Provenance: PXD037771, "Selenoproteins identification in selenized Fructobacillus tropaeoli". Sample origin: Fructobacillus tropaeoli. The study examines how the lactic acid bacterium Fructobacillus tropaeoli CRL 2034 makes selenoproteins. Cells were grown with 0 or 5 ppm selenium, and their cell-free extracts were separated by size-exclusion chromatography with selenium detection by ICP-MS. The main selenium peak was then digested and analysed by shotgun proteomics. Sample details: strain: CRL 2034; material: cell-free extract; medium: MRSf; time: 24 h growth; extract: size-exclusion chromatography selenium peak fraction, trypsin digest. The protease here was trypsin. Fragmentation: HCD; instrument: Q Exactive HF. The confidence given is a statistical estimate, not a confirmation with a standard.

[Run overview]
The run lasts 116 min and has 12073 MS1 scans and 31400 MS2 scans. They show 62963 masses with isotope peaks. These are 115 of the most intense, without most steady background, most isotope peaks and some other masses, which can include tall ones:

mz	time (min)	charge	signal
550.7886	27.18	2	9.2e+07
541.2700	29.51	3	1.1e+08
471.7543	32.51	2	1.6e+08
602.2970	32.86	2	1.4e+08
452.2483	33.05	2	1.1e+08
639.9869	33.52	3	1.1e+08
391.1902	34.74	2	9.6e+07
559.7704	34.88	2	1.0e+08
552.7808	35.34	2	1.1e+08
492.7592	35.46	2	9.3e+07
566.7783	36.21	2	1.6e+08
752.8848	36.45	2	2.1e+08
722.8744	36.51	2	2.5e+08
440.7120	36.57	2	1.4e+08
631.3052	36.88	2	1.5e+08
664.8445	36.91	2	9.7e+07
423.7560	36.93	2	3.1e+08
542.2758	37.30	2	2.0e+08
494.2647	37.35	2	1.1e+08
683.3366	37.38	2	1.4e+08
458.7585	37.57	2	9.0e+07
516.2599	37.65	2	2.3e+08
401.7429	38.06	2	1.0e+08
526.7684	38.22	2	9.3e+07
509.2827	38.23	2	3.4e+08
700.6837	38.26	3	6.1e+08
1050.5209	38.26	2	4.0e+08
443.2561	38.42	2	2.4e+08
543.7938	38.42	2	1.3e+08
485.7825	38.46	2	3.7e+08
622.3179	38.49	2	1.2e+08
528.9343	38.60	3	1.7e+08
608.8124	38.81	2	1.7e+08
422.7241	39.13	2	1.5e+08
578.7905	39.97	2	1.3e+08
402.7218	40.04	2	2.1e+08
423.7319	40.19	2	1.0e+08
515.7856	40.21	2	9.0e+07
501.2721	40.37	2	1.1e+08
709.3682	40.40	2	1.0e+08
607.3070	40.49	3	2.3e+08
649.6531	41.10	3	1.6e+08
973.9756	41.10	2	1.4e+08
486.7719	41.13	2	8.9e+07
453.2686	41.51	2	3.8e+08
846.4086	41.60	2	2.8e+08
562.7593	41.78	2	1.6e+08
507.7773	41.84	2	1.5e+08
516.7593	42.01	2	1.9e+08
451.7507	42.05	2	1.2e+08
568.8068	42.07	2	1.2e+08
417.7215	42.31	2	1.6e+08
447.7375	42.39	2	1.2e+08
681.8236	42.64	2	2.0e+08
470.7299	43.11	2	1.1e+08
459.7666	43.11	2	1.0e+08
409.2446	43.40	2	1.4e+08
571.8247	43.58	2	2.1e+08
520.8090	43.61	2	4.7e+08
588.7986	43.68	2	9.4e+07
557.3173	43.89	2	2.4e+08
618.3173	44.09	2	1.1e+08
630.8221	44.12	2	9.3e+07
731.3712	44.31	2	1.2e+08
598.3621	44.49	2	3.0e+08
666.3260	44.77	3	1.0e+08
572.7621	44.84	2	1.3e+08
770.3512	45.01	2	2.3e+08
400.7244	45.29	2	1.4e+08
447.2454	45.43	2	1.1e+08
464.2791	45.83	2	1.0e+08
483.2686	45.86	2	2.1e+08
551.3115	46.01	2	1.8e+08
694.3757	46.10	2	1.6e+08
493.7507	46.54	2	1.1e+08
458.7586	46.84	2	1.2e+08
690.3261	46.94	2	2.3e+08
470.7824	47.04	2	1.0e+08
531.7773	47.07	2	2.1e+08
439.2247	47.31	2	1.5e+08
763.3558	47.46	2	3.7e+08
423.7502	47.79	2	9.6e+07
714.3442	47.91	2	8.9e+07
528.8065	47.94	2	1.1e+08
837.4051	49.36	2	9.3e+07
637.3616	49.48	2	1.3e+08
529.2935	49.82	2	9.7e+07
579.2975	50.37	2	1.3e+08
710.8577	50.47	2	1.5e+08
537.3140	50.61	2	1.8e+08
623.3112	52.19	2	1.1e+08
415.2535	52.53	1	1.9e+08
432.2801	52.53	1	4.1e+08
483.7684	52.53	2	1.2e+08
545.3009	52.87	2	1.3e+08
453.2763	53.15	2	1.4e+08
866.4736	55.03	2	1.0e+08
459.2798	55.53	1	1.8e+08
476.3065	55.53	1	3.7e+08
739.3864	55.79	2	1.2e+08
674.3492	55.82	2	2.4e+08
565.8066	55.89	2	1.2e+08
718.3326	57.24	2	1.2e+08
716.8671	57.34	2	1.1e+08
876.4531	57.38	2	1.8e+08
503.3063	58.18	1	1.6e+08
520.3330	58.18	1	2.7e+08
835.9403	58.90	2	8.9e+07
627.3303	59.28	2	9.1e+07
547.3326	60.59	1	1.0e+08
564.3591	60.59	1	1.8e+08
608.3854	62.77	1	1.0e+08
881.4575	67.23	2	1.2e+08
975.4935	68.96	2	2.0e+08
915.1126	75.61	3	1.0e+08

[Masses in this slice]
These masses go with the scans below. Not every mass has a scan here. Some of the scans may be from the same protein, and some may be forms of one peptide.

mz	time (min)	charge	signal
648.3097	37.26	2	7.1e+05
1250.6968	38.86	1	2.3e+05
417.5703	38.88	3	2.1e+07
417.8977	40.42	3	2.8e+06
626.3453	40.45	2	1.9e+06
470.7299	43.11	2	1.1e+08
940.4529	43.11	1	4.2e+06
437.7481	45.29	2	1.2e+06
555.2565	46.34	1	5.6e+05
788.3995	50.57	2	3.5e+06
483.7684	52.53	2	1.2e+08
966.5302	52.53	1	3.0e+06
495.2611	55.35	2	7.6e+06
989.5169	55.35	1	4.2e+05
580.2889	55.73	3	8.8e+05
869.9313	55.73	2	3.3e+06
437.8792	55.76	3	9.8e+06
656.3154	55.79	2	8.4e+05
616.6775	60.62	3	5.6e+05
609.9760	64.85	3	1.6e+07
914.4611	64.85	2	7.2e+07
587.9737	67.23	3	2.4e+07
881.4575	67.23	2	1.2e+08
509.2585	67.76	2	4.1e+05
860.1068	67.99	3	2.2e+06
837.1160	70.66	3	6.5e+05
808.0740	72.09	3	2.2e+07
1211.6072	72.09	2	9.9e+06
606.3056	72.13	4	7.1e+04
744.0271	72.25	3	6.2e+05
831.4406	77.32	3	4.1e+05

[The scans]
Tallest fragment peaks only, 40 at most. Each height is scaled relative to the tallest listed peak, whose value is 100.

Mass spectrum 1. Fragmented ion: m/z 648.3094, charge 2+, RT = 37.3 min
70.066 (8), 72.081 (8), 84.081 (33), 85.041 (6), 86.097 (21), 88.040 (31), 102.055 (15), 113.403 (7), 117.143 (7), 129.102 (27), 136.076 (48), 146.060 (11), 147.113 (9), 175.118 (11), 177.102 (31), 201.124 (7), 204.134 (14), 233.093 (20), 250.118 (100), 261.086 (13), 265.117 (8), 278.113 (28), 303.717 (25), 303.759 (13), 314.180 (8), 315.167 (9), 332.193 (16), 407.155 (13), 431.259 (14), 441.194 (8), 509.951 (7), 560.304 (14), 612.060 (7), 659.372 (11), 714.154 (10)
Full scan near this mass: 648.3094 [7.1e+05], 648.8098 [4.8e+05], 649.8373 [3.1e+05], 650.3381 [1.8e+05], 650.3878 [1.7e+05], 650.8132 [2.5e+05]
Interpretation: NYEETVEVQGK (confident)
Source protein: 2,3-bisphosphoglycerate-dependent phosphoglycerate mutase (gpmA, A0A3F3HHC1)
Peak identities:
Imm-V	72.081
Imm-K-NH3	84.081
Imm-E	102.055
y1-H2O	129.102
Imm-Y	136.076
y1	147.113
internal TV	201.124
y2	204.134
a2	250.118
b2-NH3	261.086
b2	278.113
y3-H2O	314.180
y3-NH3	315.167
y3	332.193
b3	407.155
y4	431.259
y5	560.304
y6	659.372

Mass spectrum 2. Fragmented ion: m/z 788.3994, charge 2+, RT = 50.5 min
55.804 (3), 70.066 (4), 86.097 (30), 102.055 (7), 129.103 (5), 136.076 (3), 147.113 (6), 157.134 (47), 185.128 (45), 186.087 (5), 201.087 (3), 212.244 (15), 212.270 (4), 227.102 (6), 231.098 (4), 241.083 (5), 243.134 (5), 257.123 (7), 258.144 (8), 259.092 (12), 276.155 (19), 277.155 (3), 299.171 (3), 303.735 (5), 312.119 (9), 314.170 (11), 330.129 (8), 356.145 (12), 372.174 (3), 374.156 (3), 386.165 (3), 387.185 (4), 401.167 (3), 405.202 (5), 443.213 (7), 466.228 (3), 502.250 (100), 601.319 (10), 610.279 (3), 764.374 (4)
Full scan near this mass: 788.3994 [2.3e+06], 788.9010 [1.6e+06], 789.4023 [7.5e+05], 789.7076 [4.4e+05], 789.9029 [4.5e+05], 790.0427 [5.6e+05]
Interpretation: ALEEAGQLYVPEEK (confident)
Source protein: 2,3-bisphosphoglycerate-dependent phosphoglycerate mutase (gpmA, A0A3F3HHC1)
Peak identities:
Imm-P	70.066
Imm-L/I	86.097
Imm-E	102.055
y1-H2O	129.103
Imm-Y	136.076
y1	147.113
a2	157.134
b2	185.128
internal GQ	186.087
internal EA	201.087
internal PE	227.102
internal EE-CO	231.098
internal EE-H2O	241.083
internal LE	243.134
internal AGQ	257.123
y2-H2O	258.144
internal EE	259.092
y2	276.155
internal LY	277.155
internal GQL	299.171
internal EEA-H2O	312.119
b3	314.170
internal EEA	330.129
internal PEE	356.145
internal LEE	372.174
internal EAGQ	386.165
y3-H2O	387.185
y3	405.202
b4	443.213
y4	502.250
y5	601.319

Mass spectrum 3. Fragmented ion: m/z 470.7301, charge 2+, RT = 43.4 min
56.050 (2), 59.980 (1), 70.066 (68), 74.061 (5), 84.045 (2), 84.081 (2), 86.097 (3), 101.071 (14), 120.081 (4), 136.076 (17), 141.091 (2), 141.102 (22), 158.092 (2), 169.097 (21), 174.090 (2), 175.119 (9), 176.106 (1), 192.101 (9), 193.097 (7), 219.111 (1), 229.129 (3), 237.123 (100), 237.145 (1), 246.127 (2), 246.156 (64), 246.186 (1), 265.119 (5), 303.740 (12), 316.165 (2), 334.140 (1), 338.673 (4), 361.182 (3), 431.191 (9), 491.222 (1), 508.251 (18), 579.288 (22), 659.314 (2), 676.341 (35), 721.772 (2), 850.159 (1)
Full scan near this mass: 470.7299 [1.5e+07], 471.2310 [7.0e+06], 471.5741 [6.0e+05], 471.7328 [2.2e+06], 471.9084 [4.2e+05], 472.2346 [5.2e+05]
Interpretation: TYPAFDAR (confident)
Source protein: 2,3-bisphosphoglycerate-dependent phosphoglycerate mutase (gpmA, A0A3F3HHC1)
Peak identities:
Imm-P	70.066
a1	74.061
Imm-F	120.081
Imm-Y	136.076
internal PA-CO	141.102
y1-NH3	158.092
internal PA	169.097
y1	175.119
internal AF	219.111
y2-NH3	229.129
a2	237.123
y2	246.156
b2	265.119
internal PAF	316.165
internal AFD	334.140
y6 2+	338.673
y3	361.182
internal PAFD	431.191
y4-NH3	491.222
y4	508.251
y5	579.288
y6-NH3	659.314
y6	676.341

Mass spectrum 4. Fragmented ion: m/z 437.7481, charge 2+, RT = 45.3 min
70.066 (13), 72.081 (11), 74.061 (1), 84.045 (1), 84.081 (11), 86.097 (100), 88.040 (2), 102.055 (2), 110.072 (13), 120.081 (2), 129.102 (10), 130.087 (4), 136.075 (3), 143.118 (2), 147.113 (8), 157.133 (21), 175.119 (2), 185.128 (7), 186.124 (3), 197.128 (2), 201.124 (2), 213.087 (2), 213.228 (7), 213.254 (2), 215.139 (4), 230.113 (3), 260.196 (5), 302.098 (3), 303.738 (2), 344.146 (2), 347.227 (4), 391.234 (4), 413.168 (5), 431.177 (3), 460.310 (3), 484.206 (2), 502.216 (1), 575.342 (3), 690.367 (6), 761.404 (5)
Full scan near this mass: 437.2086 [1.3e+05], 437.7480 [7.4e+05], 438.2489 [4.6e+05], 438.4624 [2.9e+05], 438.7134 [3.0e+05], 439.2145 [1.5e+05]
Interpretation: LADDLSIK (confident)
Source protein: 2,3-bisphosphoglycerate-dependent phosphoglycerate mutase (gpmA, A0A3F3HHC1)
Peak identities:
Imm-K-NH3	84.081
Imm-L/I	86.097
Imm-D	88.040
y1-H2O	129.102
y1-NH3	130.087
y1	147.113
a2	157.133
b2	185.128
internal LS	201.124
y2	260.196
internal ADD	302.098
internal DDL	344.146
y3	347.227
internal DDLS	431.177
y4	460.310
y5	575.342
y6	690.367
y7	761.404

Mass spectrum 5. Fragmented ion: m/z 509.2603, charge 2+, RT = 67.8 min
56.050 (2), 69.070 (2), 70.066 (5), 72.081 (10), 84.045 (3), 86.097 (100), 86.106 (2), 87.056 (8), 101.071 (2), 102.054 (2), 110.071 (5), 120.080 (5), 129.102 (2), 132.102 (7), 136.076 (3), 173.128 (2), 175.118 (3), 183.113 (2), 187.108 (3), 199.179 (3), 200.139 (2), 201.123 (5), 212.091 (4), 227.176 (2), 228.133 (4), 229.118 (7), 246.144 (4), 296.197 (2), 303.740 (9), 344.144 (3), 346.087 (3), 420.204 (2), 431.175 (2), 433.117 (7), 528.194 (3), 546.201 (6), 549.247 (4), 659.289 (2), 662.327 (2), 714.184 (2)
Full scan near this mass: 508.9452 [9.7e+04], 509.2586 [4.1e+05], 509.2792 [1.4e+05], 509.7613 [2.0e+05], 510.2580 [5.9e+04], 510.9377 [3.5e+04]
Interpretation: ISDDDILNL (confident)
Source protein: 2,3-bisphosphoglycerate-dependent phosphoglycerate mutase (gpmA, A0A3F3HHC1)
Peak identities:
Imm-L/I	86.097
Imm-N	87.056
y1	132.102
a2	173.128
b2-H2O	183.113
internal IL-CO	199.179
b2	201.123
internal IL	227.176
y2-H2O	228.133
y2-NH3	229.118
y2	246.144
internal DDI	344.144
internal DDD	346.087
b4	431.175
internal SDDD	433.117
b5-H2O	528.194
b5	546.201
b6	659.289

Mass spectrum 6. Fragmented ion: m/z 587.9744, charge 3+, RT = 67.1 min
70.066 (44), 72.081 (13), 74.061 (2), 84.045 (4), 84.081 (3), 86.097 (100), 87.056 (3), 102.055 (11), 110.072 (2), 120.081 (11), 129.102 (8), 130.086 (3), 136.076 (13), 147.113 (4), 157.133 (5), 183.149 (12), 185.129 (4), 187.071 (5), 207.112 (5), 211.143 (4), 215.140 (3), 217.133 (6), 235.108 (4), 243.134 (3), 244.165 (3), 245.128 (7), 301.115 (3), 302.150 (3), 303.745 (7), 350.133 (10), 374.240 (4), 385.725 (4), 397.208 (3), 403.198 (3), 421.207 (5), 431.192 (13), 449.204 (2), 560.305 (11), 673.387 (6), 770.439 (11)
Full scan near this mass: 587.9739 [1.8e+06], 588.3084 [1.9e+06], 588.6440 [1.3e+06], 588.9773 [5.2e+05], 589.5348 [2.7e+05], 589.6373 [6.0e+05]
Interpretation: YADVPFGELPLGENLK (confident)
Source protein: 2,3-bisphosphoglycerate-dependent phosphoglycerate mutase (gpmA, A0A3F3HHC1)
Peak identities:
Imm-P	70.066
Imm-V	72.081
y1 2+	74.061
Imm-E-H2O	84.045
Imm-K-NH3	84.081
Imm-L/I	86.097
Imm-N	87.056
Imm-E	102.055
Imm-F	120.081
y1-H2O	129.102
y1-NH3	130.086
Imm-Y	136.076
y1	147.113
internal LP-CO	183.149
internal AD	187.071
a2	207.112
internal LP	211.143
internal EL-CO	215.140
internal PF-CO	217.133
b2	235.108
internal EL	243.134
internal PF	245.128
internal GEN	301.115
internal PFG	302.150
b3	350.133
y3	374.240
y7 2+	385.725
internal GELP	397.208
a4	421.207
b4-H2O	431.192
b4	449.204
y5	560.305
y6	673.387
y7	770.439

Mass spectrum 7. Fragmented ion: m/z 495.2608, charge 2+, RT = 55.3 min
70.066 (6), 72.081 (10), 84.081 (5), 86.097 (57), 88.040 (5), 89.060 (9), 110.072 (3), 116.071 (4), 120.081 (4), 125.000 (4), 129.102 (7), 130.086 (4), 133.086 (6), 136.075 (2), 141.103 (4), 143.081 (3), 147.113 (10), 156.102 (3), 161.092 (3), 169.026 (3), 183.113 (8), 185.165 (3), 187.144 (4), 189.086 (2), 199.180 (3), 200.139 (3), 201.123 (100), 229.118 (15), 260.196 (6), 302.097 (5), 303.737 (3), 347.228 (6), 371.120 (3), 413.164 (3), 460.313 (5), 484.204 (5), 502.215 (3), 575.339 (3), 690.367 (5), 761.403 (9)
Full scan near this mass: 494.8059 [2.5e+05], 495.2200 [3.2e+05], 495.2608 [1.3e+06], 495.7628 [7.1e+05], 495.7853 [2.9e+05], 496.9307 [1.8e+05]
Relative to scan 4, the neutral mass is about 115.03 Da heavier. Shared peaks include scan 4's y1, y2, y3, y4, y5, y6 and y7.
Interpretation: DLADDLSIK (confident)
Source protein: 2,3-bisphosphoglycerate-dependent phosphoglycerate mutase (gpmA, A0A3F3HHC1)
Peak identities:
Imm-K-NH3	84.081
Imm-L/I	86.097
a1	88.040
y1-H2O	129.102
y1-NH3	130.086
y1	147.113
a2	201.123
b2	229.118
y2	260.196
internal ADD	302.097
y3	347.228
y4	460.313
y5	575.339
y6	690.367
y7	761.403

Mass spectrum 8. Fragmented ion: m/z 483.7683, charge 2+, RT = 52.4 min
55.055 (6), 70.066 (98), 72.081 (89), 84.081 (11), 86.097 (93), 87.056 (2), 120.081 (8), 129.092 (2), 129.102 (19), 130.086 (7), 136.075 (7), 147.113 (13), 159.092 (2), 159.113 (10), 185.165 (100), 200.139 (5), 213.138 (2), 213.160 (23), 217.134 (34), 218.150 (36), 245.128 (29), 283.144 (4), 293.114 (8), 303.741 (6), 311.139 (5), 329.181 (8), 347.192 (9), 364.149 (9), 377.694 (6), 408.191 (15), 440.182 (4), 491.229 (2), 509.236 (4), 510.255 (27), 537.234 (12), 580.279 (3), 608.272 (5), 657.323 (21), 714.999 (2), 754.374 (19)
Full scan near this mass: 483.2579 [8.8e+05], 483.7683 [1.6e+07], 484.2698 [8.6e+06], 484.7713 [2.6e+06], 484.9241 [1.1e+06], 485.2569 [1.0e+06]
Interpretation: VLPFYEAK (confident)
Source protein: 2,3-bisphosphoglycerate-dependent phosphoglycerate mutase (gpmA, A0A3F3HHC1)
Peak identities:
Imm-P	70.066
Imm-V	72.081
Imm-K-NH3	84.081
Imm-L/I	86.097
Imm-F	120.081
y1-H2O	129.102
y1-NH3	130.086
Imm-Y	136.075
y1	147.113
a2	185.165
y2-H2O	200.139
b2	213.160
internal PF-CO	217.134
y2	218.150
internal PF	245.128
internal FY-CO	283.144
internal YE	293.114
internal FY	311.139
y3-H2O	329.181
y3	347.192
internal YEA	364.149
y6 2+	377.694
internal PFY	408.191
internal FYE	440.182
y4	510.255
internal PFYE	537.234
internal PFYEA	608.272
y5	657.323
y6	754.374

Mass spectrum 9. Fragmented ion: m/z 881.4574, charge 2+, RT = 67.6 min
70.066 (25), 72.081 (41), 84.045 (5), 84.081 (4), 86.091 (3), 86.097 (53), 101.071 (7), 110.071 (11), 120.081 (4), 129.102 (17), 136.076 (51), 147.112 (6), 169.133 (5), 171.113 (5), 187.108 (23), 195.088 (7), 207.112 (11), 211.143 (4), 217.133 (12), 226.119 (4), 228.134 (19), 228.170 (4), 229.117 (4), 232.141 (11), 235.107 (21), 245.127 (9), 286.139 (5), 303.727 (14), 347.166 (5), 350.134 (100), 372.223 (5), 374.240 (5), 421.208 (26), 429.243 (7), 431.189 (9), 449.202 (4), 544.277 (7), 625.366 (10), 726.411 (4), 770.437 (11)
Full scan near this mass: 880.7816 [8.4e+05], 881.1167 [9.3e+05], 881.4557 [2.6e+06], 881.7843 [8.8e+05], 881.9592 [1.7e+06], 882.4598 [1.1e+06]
The same neutral mass as scan 6, in a different charge state and at about the same time. Recurring here: scan 6's b2, b3, b4, y1, y3 and y7.
Interpretation: YADVPFGELPLGENLK (probable)
Source protein: 2,3-bisphosphoglycerate-dependent phosphoglycerate mutase (gpmA, A0A3F3HHC1)
Peak identities:
Imm-P	70.066
Imm-V	72.081
Imm-E-H2O	84.045
Imm-K-NH3	84.081
Imm-L/I	86.097
Imm-F	120.081
y1-H2O	129.102
Imm-Y	136.076
y1	147.112
internal LG	171.113
a2	207.112
internal LP	211.143
internal PF-CO	217.133
internal NL	228.134
b2	235.107
internal PF	245.127
internal ADV	286.139
b3	350.134
y3	374.240
a4	421.208
b4-H2O	431.189
b4	449.202
internal PFGEL	544.277
y7	770.437

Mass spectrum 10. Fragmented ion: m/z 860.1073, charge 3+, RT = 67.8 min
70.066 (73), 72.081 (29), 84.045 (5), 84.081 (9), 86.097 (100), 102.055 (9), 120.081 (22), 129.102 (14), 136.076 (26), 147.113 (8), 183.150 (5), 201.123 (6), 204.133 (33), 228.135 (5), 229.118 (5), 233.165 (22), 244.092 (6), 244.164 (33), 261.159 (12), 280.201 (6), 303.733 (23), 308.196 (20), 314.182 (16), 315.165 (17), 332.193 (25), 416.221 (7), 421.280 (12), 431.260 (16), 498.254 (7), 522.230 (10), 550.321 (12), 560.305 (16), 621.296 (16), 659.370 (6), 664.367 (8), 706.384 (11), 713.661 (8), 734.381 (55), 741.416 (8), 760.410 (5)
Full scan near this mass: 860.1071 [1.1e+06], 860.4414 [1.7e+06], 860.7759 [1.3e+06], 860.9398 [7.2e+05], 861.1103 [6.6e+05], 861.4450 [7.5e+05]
Against scan 1, the neutral mass is about 1282.70 Da heavier. Shared peaks include scan 1's y1, y2, y3, y4, y5 and y6.
Interpretation: RSYDVLPPLLENYEETVEVQGK (confident)
Source protein: 2,3-bisphosphoglycerate-dependent phosphoglycerate mutase (gpmA, A0A3F3HHC1)
Peak identities:
Imm-P	70.066
Imm-V	72.081
Imm-E-H2O	84.045
Imm-K-NH3	84.081
Imm-L/I	86.097
Imm-E	102.055
y1-H2O	129.102
Imm-Y	136.076
y1	147.113
internal TV	201.123
y2	204.133
internal VQ	228.135
internal VE	229.118
internal EN	244.092
internal LPP	308.196
y3-H2O	314.182
y3-NH3	315.165
y3	332.193
b7 2+	416.221
internal LPPL	421.280
y4	431.260
b4	522.230
internal PPLLE	550.321
y5	560.305
b5	621.296
y6	659.370
internal PPLLEN	664.367
a6	706.384
b6	734.381

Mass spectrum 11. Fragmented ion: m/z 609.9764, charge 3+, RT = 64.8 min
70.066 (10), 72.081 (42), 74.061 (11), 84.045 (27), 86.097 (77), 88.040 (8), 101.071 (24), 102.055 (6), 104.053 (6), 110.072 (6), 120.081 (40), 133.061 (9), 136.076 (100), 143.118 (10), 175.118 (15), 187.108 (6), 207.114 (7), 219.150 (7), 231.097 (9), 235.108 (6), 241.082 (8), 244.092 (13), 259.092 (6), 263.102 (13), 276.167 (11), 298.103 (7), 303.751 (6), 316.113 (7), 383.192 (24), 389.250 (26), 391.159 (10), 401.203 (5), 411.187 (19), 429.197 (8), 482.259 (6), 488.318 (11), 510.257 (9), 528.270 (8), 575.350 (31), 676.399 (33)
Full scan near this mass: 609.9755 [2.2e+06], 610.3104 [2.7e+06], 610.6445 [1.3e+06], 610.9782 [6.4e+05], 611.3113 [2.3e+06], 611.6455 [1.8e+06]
Interpretation: EEGLVFDQAYTSVLTR (confident)
Source protein: 2,3-bisphosphoglycerate-dependent phosphoglycerate mutase (gpmA, A0A3F3HHC1)
Peak identities:
Imm-V	72.081
Imm-T	74.061
Imm-E-H2O	84.045
Imm-L/I	86.097
Imm-D	88.040
Imm-Q	101.071
a1	102.055
Imm-F	120.081
Imm-Y	136.076
y1	175.118
internal SV	187.108
internal AY-CO	207.114
a2	231.097
internal AY	235.108
b2-H2O	241.082
internal DQ	244.092
b2	259.092
internal FD	263.102
y2	276.167
b3-H2O	298.103
b3	316.113
y3	389.250
internal FDQ	391.159
a4	401.203
b4-H2O	411.187
b4	429.197
y4	488.318
b5-H2O	510.257
b5	528.270
y5	575.350
y6	676.399

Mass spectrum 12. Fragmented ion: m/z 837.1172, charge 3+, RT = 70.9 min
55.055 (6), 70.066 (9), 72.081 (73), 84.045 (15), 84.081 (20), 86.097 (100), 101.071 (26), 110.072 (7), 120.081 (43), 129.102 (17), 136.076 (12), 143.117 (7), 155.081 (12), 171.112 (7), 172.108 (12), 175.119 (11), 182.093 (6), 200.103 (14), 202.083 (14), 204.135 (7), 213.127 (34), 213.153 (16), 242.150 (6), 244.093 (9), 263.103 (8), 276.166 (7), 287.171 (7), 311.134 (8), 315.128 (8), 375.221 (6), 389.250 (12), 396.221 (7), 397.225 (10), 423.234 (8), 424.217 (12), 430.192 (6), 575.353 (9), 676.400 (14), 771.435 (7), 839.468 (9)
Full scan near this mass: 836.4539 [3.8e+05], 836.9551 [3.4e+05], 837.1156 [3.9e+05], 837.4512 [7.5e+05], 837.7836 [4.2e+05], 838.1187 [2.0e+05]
Against scan 11, the neutral mass is about 681.42 Da heavier. Recurring here: that scan's y1, y2, y3, y5 and y6.
Interpretation: QAGALLKEEGLVFDQAYTSVLTR (probable)
Source protein: 2,3-bisphosphoglycerate-dependent phosphoglycerate mutase (gpmA, A0A3F3HHC1)
Peak identities:
Imm-V	72.081
Imm-E-H2O	84.045
Imm-K-NH3	84.081
Imm-L/I	86.097
a1	101.071
Imm-F	120.081
Imm-Y	136.076
internal GL-CO	143.117
internal GL	171.112
a2	172.108
y1	175.119
b2-H2O	182.093
b2	200.103
internal GAL	242.150
internal DQ	244.093
internal FD	263.103
y2	276.166
b4-NH3	311.134
internal DQA	315.128
y3	389.250
b5-H2O	423.234
b5-NH3	424.217
y5	575.353
y6	676.400
y7	839.468

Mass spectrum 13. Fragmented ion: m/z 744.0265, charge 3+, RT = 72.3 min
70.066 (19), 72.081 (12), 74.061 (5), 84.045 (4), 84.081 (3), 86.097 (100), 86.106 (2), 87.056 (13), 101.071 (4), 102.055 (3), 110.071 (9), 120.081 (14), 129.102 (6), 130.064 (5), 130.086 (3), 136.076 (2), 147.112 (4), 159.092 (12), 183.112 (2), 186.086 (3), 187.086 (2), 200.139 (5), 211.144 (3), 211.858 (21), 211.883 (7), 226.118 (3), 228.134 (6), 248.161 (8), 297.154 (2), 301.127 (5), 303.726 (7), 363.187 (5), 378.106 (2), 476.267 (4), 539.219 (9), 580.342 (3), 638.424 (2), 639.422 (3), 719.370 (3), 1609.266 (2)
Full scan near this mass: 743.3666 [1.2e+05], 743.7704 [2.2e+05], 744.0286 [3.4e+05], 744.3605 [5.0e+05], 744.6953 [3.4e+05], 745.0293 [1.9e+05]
Interpretation: HGQSEWNALNLFNGWIDTK (probable)
Source protein: 2,3-bisphosphoglycerate-dependent phosphoglycerate mutase (gpmA, A0A3F3HHC1)
Peak identities:
y1 2+	74.061
Imm-E-H2O	84.045
Imm-K-NH3	84.081
Imm-L/I	86.097
Imm-N	87.056
Imm-Q	101.071
Imm-E	102.055
Imm-H	110.071
Imm-F	120.081
y1-H2O	129.102
y1-NH3	130.086
y1	147.112
Imm-W	159.092
internal GQ	186.086
internal LN-CO	200.139
internal LN	228.134
y2	248.161
internal WN	301.127
y3	363.187
y4	476.267
b5	539.219
y6	719.370

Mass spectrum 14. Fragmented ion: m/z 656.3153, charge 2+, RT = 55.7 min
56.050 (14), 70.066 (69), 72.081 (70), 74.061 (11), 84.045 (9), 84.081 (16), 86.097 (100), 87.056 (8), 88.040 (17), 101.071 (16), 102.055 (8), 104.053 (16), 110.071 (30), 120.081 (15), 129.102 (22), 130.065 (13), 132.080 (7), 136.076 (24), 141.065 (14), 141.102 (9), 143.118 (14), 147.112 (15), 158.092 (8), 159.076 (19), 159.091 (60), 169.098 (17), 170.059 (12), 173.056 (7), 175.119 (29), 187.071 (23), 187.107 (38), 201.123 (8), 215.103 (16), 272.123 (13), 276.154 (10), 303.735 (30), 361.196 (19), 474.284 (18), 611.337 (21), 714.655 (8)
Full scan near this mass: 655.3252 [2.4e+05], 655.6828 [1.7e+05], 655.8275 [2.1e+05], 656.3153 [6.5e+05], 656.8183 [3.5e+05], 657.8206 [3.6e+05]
Interpretation: WGDDQVHIWR (probable)
Source protein: 2,3-bisphosphoglycerate-dependent phosphoglycerate mutase (gpmA, A0A3F3HHC1)
Peak identities:
Imm-V	72.081
Imm-Q-NH3	84.045
Imm-L/I	86.097
Imm-D	88.040
Imm-Q	101.071
Imm-H	110.071
y1-NH3	158.092
Imm-W	159.091
internal GD	173.056
y1	175.119
y2	361.196
y3	474.284
y4	611.337

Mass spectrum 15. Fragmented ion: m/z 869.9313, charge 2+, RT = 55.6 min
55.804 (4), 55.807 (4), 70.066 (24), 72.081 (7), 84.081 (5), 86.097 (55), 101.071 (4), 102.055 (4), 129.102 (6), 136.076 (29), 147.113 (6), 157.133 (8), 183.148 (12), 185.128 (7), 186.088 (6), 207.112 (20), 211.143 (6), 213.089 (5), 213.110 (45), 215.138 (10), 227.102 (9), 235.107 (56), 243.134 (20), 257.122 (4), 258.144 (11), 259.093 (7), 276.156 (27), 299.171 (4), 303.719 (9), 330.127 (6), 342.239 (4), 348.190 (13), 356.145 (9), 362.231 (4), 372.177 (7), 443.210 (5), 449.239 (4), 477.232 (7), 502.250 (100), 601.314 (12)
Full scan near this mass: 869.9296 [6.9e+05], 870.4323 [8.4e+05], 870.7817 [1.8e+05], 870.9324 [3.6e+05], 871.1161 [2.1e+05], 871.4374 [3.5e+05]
Relative to scan 2, this peptide measures about 163.06 Da heavier. Shared peaks include scan 2's y1, y2, y4 and y5. Shifted by that mass: scan 2's b2 to 348.190 (b3 here), b3 to 477.232 (b4 here).
Interpretation: YALEEAGQLYVPEEK (confident)
Source protein: 2,3-bisphosphoglycerate-dependent phosphoglycerate mutase (gpmA, A0A3F3HHC1)
Peak identities:
Imm-P	70.066
Imm-V	72.081
Imm-K-NH3	84.081
Imm-L/I	86.097
Imm-Q	101.071
Imm-E	102.055
y1-H2O	129.102
Imm-Y	136.076
y1	147.113
internal AL-CO	157.133
internal AL	185.128
internal GQ	186.088
a2	207.112
internal LE-CO	215.138
internal PE	227.102
b2	235.107
internal LE	243.134
internal AGQ	257.122
y2-H2O	258.144
internal EE	259.093
y2	276.156
internal GQL	299.171
internal EEA	330.127
b3	348.190
internal PEE	356.145
internal LEE	372.177
internal ALEE	443.210
a4	449.239
b4	477.232
y4	502.250
y5	601.314

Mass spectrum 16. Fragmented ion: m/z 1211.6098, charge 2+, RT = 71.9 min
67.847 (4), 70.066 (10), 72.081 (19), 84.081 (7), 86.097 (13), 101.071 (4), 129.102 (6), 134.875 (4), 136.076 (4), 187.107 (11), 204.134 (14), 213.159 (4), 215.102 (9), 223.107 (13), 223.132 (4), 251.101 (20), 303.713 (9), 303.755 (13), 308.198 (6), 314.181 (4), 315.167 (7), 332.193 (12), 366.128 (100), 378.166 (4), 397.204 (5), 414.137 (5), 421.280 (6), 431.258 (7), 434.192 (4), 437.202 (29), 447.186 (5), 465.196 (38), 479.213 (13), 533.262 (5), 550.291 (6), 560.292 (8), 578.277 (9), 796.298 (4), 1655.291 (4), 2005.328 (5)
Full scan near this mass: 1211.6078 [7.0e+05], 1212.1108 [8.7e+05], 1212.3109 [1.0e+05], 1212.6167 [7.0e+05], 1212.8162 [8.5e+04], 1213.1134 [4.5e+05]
Relative to scan 10, this peptide measures about 156.10 Da lighter. Shared peaks include scan 10's y2, y3 and y4. Moved by the same mass: that scan's b4 to 366.128 (b3 here), b5 to 465.196 (b4 here), b6 to 578.277 (b5 here).
Interpretation: SYDVLPPLLENYEETVEVQGK (probable)
Source protein: 2,3-bisphosphoglycerate-dependent phosphoglycerate mutase (gpmA, A0A3F3HHC1)
Peak identities:
Imm-P	70.066
Imm-V	72.081
Imm-K-NH3	84.081
Imm-L/I	86.097
Imm-Q	101.071
y1-H2O	129.102
Imm-Y	136.076
y2-NH3	187.107
y2	204.134
internal VL	213.159
internal DV	215.102
a2	223.107
b2	251.101
internal LPP	308.198
y3-H2O	314.181
y3-NH3	315.167
y3	332.193
b3	366.128
internal YDV	378.166
internal LPPL	421.280
y4	431.258
a4	437.202
b4-H2O	447.186
b4	465.196
b5	578.277

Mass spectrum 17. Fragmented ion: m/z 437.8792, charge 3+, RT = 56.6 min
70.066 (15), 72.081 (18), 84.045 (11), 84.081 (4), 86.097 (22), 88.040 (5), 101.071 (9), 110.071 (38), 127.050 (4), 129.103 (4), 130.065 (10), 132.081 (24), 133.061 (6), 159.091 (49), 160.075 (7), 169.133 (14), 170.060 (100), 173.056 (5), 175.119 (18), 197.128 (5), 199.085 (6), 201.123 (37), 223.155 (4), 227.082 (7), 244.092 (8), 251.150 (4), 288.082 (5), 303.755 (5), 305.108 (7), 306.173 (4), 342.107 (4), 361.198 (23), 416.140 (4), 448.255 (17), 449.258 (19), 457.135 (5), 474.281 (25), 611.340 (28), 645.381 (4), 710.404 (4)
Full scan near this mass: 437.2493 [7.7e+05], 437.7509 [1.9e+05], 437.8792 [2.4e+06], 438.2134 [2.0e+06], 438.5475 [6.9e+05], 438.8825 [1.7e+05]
The same neutral mass as scan 14, at another charge. Recurring here: that scan's y1, y2, y3 and y4.
Interpretation: WGDDQVHIWR (confident)
Source protein: 2,3-bisphosphoglycerate-dependent phosphoglycerate mutase (gpmA, A0A3F3HHC1)
Peak identities:
Imm-V	72.081
Imm-Q-NH3	84.045
Imm-L/I	86.097
Imm-D	88.040
Imm-Q	101.071
Imm-H	110.071
Imm-W	159.091
y1	175.119
internal GDD	288.082
y4 2+	306.173
y2	361.198
internal GDDQ	416.140
y3	474.281
y4	611.340
y5	710.404

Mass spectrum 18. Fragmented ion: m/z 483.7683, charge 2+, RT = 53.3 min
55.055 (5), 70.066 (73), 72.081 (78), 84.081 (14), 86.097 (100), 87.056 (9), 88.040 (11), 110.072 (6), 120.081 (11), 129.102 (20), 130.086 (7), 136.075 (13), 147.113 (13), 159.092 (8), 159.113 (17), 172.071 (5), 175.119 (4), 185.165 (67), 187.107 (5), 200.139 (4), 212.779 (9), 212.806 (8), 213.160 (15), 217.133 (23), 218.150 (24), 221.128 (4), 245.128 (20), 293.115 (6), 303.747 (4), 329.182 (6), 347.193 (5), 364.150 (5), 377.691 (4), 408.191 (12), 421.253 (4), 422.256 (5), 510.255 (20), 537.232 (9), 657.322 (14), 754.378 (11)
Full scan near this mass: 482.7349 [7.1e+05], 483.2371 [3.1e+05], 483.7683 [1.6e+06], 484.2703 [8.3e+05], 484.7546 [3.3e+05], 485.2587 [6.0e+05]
Same precursor as scan 8. Shared peaks include scan 8's b2, y1, y2, y3, y4, y5, y6 and y6 2+.
Interpretation: VLPFYEAK (confident)
Source protein: 2,3-bisphosphoglycerate-dependent phosphoglycerate mutase (gpmA, A0A3F3HHC1)
Peak identities:
Imm-P	70.066
Imm-V	72.081
Imm-K-NH3	84.081
Imm-L/I	86.097
Imm-F	120.081
y1-H2O	129.102
y1-NH3	130.086
Imm-Y	136.075
y1	147.113
a2	185.165
y2-H2O	200.139
b2	213.160
internal PF-CO	217.133
y2	218.150
internal PF	245.128
internal YE	293.115
y3-H2O	329.182
y3	347.193
internal YEA	364.150
y6 2+	377.691
internal PFY	408.191
y4	510.255
internal PFYE	537.232
y5	657.322
y6	754.378

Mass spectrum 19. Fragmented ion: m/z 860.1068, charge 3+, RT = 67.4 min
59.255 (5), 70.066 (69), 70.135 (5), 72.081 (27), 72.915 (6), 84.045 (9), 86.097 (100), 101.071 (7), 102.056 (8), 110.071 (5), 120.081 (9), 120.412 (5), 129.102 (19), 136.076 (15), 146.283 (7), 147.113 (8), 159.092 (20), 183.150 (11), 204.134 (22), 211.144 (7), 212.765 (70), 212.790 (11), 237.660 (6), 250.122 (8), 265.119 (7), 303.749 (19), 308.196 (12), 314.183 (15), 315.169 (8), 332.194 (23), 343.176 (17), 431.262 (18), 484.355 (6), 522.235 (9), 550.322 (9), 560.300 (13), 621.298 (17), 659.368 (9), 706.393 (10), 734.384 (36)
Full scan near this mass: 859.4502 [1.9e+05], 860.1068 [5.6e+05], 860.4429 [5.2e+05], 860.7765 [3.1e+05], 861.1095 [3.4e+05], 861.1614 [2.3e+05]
The same precursor as scan 10 and at about the same time. Recurring here: that scan's b5, b6, y1, y2, y3, y4, y5 and y6.
Interpretation: RSYDVLPPLLENYEETVEVQGK (probable)
Source protein: 2,3-bisphosphoglycerate-dependent phosphoglycerate mutase (gpmA, A0A3F3HHC1)
Peak identities:
Imm-P	70.066
Imm-V	72.081
Imm-E-H2O	84.045
Imm-L/I	86.097
Imm-Q	101.071
Imm-E	102.056
y1-H2O	129.102
Imm-Y	136.076
y1	147.113
internal LP-CO	183.150
y2	204.134
internal LP	211.144
internal LPP	308.196
y3-H2O	314.183
y3-NH3	315.169
y3	332.194
y4	431.262
b4	522.235
internal PPLLE	550.322
y5	560.300
b5	621.298
y6	659.368
a6	706.393
b6	734.384

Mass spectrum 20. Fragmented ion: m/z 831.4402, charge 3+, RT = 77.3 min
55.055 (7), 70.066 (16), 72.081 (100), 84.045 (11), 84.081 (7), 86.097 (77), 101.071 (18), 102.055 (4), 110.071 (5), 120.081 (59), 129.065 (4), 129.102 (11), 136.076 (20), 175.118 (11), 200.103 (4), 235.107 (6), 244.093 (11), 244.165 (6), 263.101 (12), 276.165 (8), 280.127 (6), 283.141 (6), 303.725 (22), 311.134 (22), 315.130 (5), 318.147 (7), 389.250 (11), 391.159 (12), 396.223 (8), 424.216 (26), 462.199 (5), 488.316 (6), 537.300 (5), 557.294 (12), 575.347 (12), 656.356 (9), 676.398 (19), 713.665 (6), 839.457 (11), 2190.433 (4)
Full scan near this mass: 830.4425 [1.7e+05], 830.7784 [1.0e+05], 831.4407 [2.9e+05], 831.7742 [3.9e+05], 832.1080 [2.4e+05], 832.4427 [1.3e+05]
Against scan 12, the neutral mass is about 17.03 Da lighter. The peaks in common include scan 12's y1, y2, y3, y5, y6 and y7.
Interpretation: (-17.03)-QAGALLKEEGLVFDQAYTSVLTR (probable)
Source protein: 2,3-bisphosphoglycerate-dependent phosphoglycerate mutase (gpmA, A0A3F3HHC1)
Peak identities:
Imm-V	72.081
a1	84.045
Imm-K-NH3	84.081
Imm-L/I	86.097
Imm-Q	101.071
Imm-E	102.055
Imm-F	120.081
internal AG	129.065
Imm-Y	136.076
y1	175.118
internal QA	200.103
internal AY	235.107
internal DQ	244.093
internal FD	263.101
y2	276.165
a4	283.141
b4	311.134
internal DQA	315.130
y3	389.250
internal FDQ	391.159
a5	396.223
b5	424.216
internal FDQA	462.199
y4	488.316
b6	537.300
y5	575.347
y6	676.398
y7	839.457

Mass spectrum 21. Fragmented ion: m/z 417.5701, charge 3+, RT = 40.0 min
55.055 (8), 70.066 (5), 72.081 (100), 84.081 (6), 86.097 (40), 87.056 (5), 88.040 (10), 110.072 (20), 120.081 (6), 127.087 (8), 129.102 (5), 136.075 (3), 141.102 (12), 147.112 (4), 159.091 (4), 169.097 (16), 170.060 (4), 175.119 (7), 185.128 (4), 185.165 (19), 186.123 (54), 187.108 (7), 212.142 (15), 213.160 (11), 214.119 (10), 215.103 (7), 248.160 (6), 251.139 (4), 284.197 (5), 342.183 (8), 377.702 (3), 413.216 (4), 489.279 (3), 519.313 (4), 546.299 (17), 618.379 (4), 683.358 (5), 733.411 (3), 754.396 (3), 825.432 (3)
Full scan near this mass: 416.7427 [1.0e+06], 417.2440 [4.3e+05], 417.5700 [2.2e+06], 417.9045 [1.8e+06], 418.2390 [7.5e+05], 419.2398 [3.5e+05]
Interpretation: NVVIAAHGNSLR (confident)
Source protein: 2,3-bisphosphoglycerate-dependent phosphoglycerate mutase (gpmA, A0A3F3HHC1)
Peak identities:
Imm-V	72.081
Imm-L/I	86.097
a1	87.056
Imm-H	110.072
y1	175.119
internal IA	185.128
internal VI-CO	185.165
a2	186.123
internal VI	213.160
b2	214.119
internal VIA	284.197
y6 2+	342.183
y7 2+	377.702
y8 2+	413.216
y4	489.279
y5	546.299
y6	683.358
y7	754.396
y8	825.432

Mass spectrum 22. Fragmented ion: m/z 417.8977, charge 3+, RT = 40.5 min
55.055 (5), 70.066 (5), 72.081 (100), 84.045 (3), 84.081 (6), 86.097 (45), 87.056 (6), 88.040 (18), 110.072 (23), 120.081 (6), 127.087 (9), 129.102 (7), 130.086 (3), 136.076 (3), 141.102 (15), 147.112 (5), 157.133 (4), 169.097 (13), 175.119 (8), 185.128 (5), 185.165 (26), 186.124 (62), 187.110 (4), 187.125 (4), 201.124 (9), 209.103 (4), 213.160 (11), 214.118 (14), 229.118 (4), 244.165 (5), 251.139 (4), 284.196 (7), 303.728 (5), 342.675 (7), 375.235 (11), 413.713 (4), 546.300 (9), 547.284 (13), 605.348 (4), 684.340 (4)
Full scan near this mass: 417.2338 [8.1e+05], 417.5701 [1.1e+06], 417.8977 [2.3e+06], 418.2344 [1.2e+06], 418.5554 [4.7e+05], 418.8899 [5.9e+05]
Against scan 21, the neutral mass is about 0.98 Da heavier. The peaks in common include scan 21's b2 and y1. Moved by the same mass, divided by the ion's charge: scan 21's y5 to 547.284, y6 to 684.340, y6 2+ to 342.675, y8 2+ to 413.713.
Interpretation: NVVIAAHGN(+0.98)SLR (probable)
Source protein: 2,3-bisphosphoglycerate-dependent phosphoglycerate mutase (gpmA, A0A3F3HHC1)
Peak identities:
Imm-V	72.081
Imm-L/I	86.097
a1	87.056
Imm-H	110.072
internal IA-CO	157.133
y1	175.119
internal IA	185.128
internal VI-CO	185.165
a2	186.124
a2 iso1	187.125
internal SL	201.124
internal AH	209.103
internal VI	213.160
b2	214.118
internal VIA	284.196
y6 2+	342.675
y3	375.235
y8 2+	413.713
y5	547.284
y6	684.340

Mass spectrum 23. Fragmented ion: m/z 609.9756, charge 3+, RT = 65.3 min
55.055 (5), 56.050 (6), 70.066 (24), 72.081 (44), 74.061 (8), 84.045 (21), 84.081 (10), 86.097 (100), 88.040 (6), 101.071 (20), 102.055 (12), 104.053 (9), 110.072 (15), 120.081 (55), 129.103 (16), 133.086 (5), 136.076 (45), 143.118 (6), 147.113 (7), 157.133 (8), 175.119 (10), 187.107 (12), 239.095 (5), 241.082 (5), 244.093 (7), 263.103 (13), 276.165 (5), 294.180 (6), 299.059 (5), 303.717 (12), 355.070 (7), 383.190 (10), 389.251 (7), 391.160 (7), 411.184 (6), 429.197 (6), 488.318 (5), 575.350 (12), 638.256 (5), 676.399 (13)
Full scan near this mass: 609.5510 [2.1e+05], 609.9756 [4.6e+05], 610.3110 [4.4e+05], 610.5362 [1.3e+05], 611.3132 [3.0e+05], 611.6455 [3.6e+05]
Same precursor as scan 11. Recurring here: scan 11's b4, y1, y2, y3, y4, y5 and y6.
Interpretation: EEGLVFDQAYTSVLTR (probable)
Source protein: 2,3-bisphosphoglycerate-dependent phosphoglycerate mutase (gpmA, A0A3F3HHC1)
Peak identities:
Imm-V	72.081
Imm-T	74.061
Imm-E-H2O	84.045
Imm-L/I	86.097
Imm-D	88.040
Imm-Q	101.071
a1	102.055
Imm-F	120.081
Imm-Y	136.076
y1	175.119
internal SV	187.107
b2-H2O	241.082
internal DQ	244.093
internal FD	263.103
y2	276.165
y3	389.251
internal FDQ	391.160
b4-H2O	411.184
b4	429.197
y4	488.318
y5	575.350
y6	676.399

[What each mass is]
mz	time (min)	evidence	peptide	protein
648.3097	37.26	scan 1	NYEETVEVQGK	gpmA
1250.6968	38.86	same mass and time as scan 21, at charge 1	NVVIAAHGNSLR	gpmA
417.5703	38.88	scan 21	NVVIAAHGNSLR	gpmA
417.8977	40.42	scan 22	NVVIAAHGN(+0.98)SLR	gpmA
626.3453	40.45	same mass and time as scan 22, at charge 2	NVVIAAHGN(+0.98)SLR	gpmA
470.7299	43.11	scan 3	TYPAFDAR	gpmA
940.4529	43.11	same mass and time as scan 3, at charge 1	TYPAFDAR	gpmA
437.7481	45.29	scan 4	LADDLSIK	gpmA
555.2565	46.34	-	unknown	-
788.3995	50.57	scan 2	ALEEAGQLYVPEEK	gpmA
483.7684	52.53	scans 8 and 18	VLPFYEAK	gpmA
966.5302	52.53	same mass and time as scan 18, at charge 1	VLPFYEAK	gpmA
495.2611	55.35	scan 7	DLADDLSIK	gpmA
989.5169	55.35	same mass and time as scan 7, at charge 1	DLADDLSIK	gpmA
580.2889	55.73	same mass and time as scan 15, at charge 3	YALEEAGQLYVPEEK	gpmA
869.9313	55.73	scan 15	YALEEAGQLYVPEEK	gpmA
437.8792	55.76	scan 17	WGDDQVHIWR	gpmA
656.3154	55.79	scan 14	WGDDQVHIWR	gpmA
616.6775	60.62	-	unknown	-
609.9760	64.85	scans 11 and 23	EEGLVFDQAYTSVLTR	gpmA
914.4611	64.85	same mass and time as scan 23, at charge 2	EEGLVFDQAYTSVLTR	gpmA
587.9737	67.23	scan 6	YADVPFGELPLGENLK	gpmA
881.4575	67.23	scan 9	YADVPFGELPLGENLK	gpmA
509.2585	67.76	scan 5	ISDDDILNL	gpmA
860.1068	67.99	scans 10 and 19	RSYDVLPPLLENYEETVEVQGK	gpmA
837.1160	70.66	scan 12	QAGALLKEEGLVFDQAYTSVLTR	gpmA
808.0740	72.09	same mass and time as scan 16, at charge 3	SYDVLPPLLENYEETVEVQGK	gpmA
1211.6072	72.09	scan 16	SYDVLPPLLENYEETVEVQGK	gpmA
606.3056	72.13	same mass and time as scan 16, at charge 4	SYDVLPPLLENYEETVEVQGK	gpmA
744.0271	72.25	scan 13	HGQSEWNALNLFNGWIDTK	gpmA
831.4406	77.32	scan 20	(-17.03)-QAGALLKEEGLVFDQAYTSVLTR	gpmA

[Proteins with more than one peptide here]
- Scans 1, 2, 3, 4, 5, 6, 7, 8, 9, 10, 11, 12, 13, 14, 15, 16, 17, 18, 19, 20, 21, 22 and 23: 16 peptides of 2,3-bisphosphoglycerate-dependent phosphoglycerate mutase (gpmA, A0A3F3HHC1). These scans cover residues 9-27, 38-60, 67-81, 105-160, 166-173, 183-194, 203-211 and 222-230 of its 237 residues.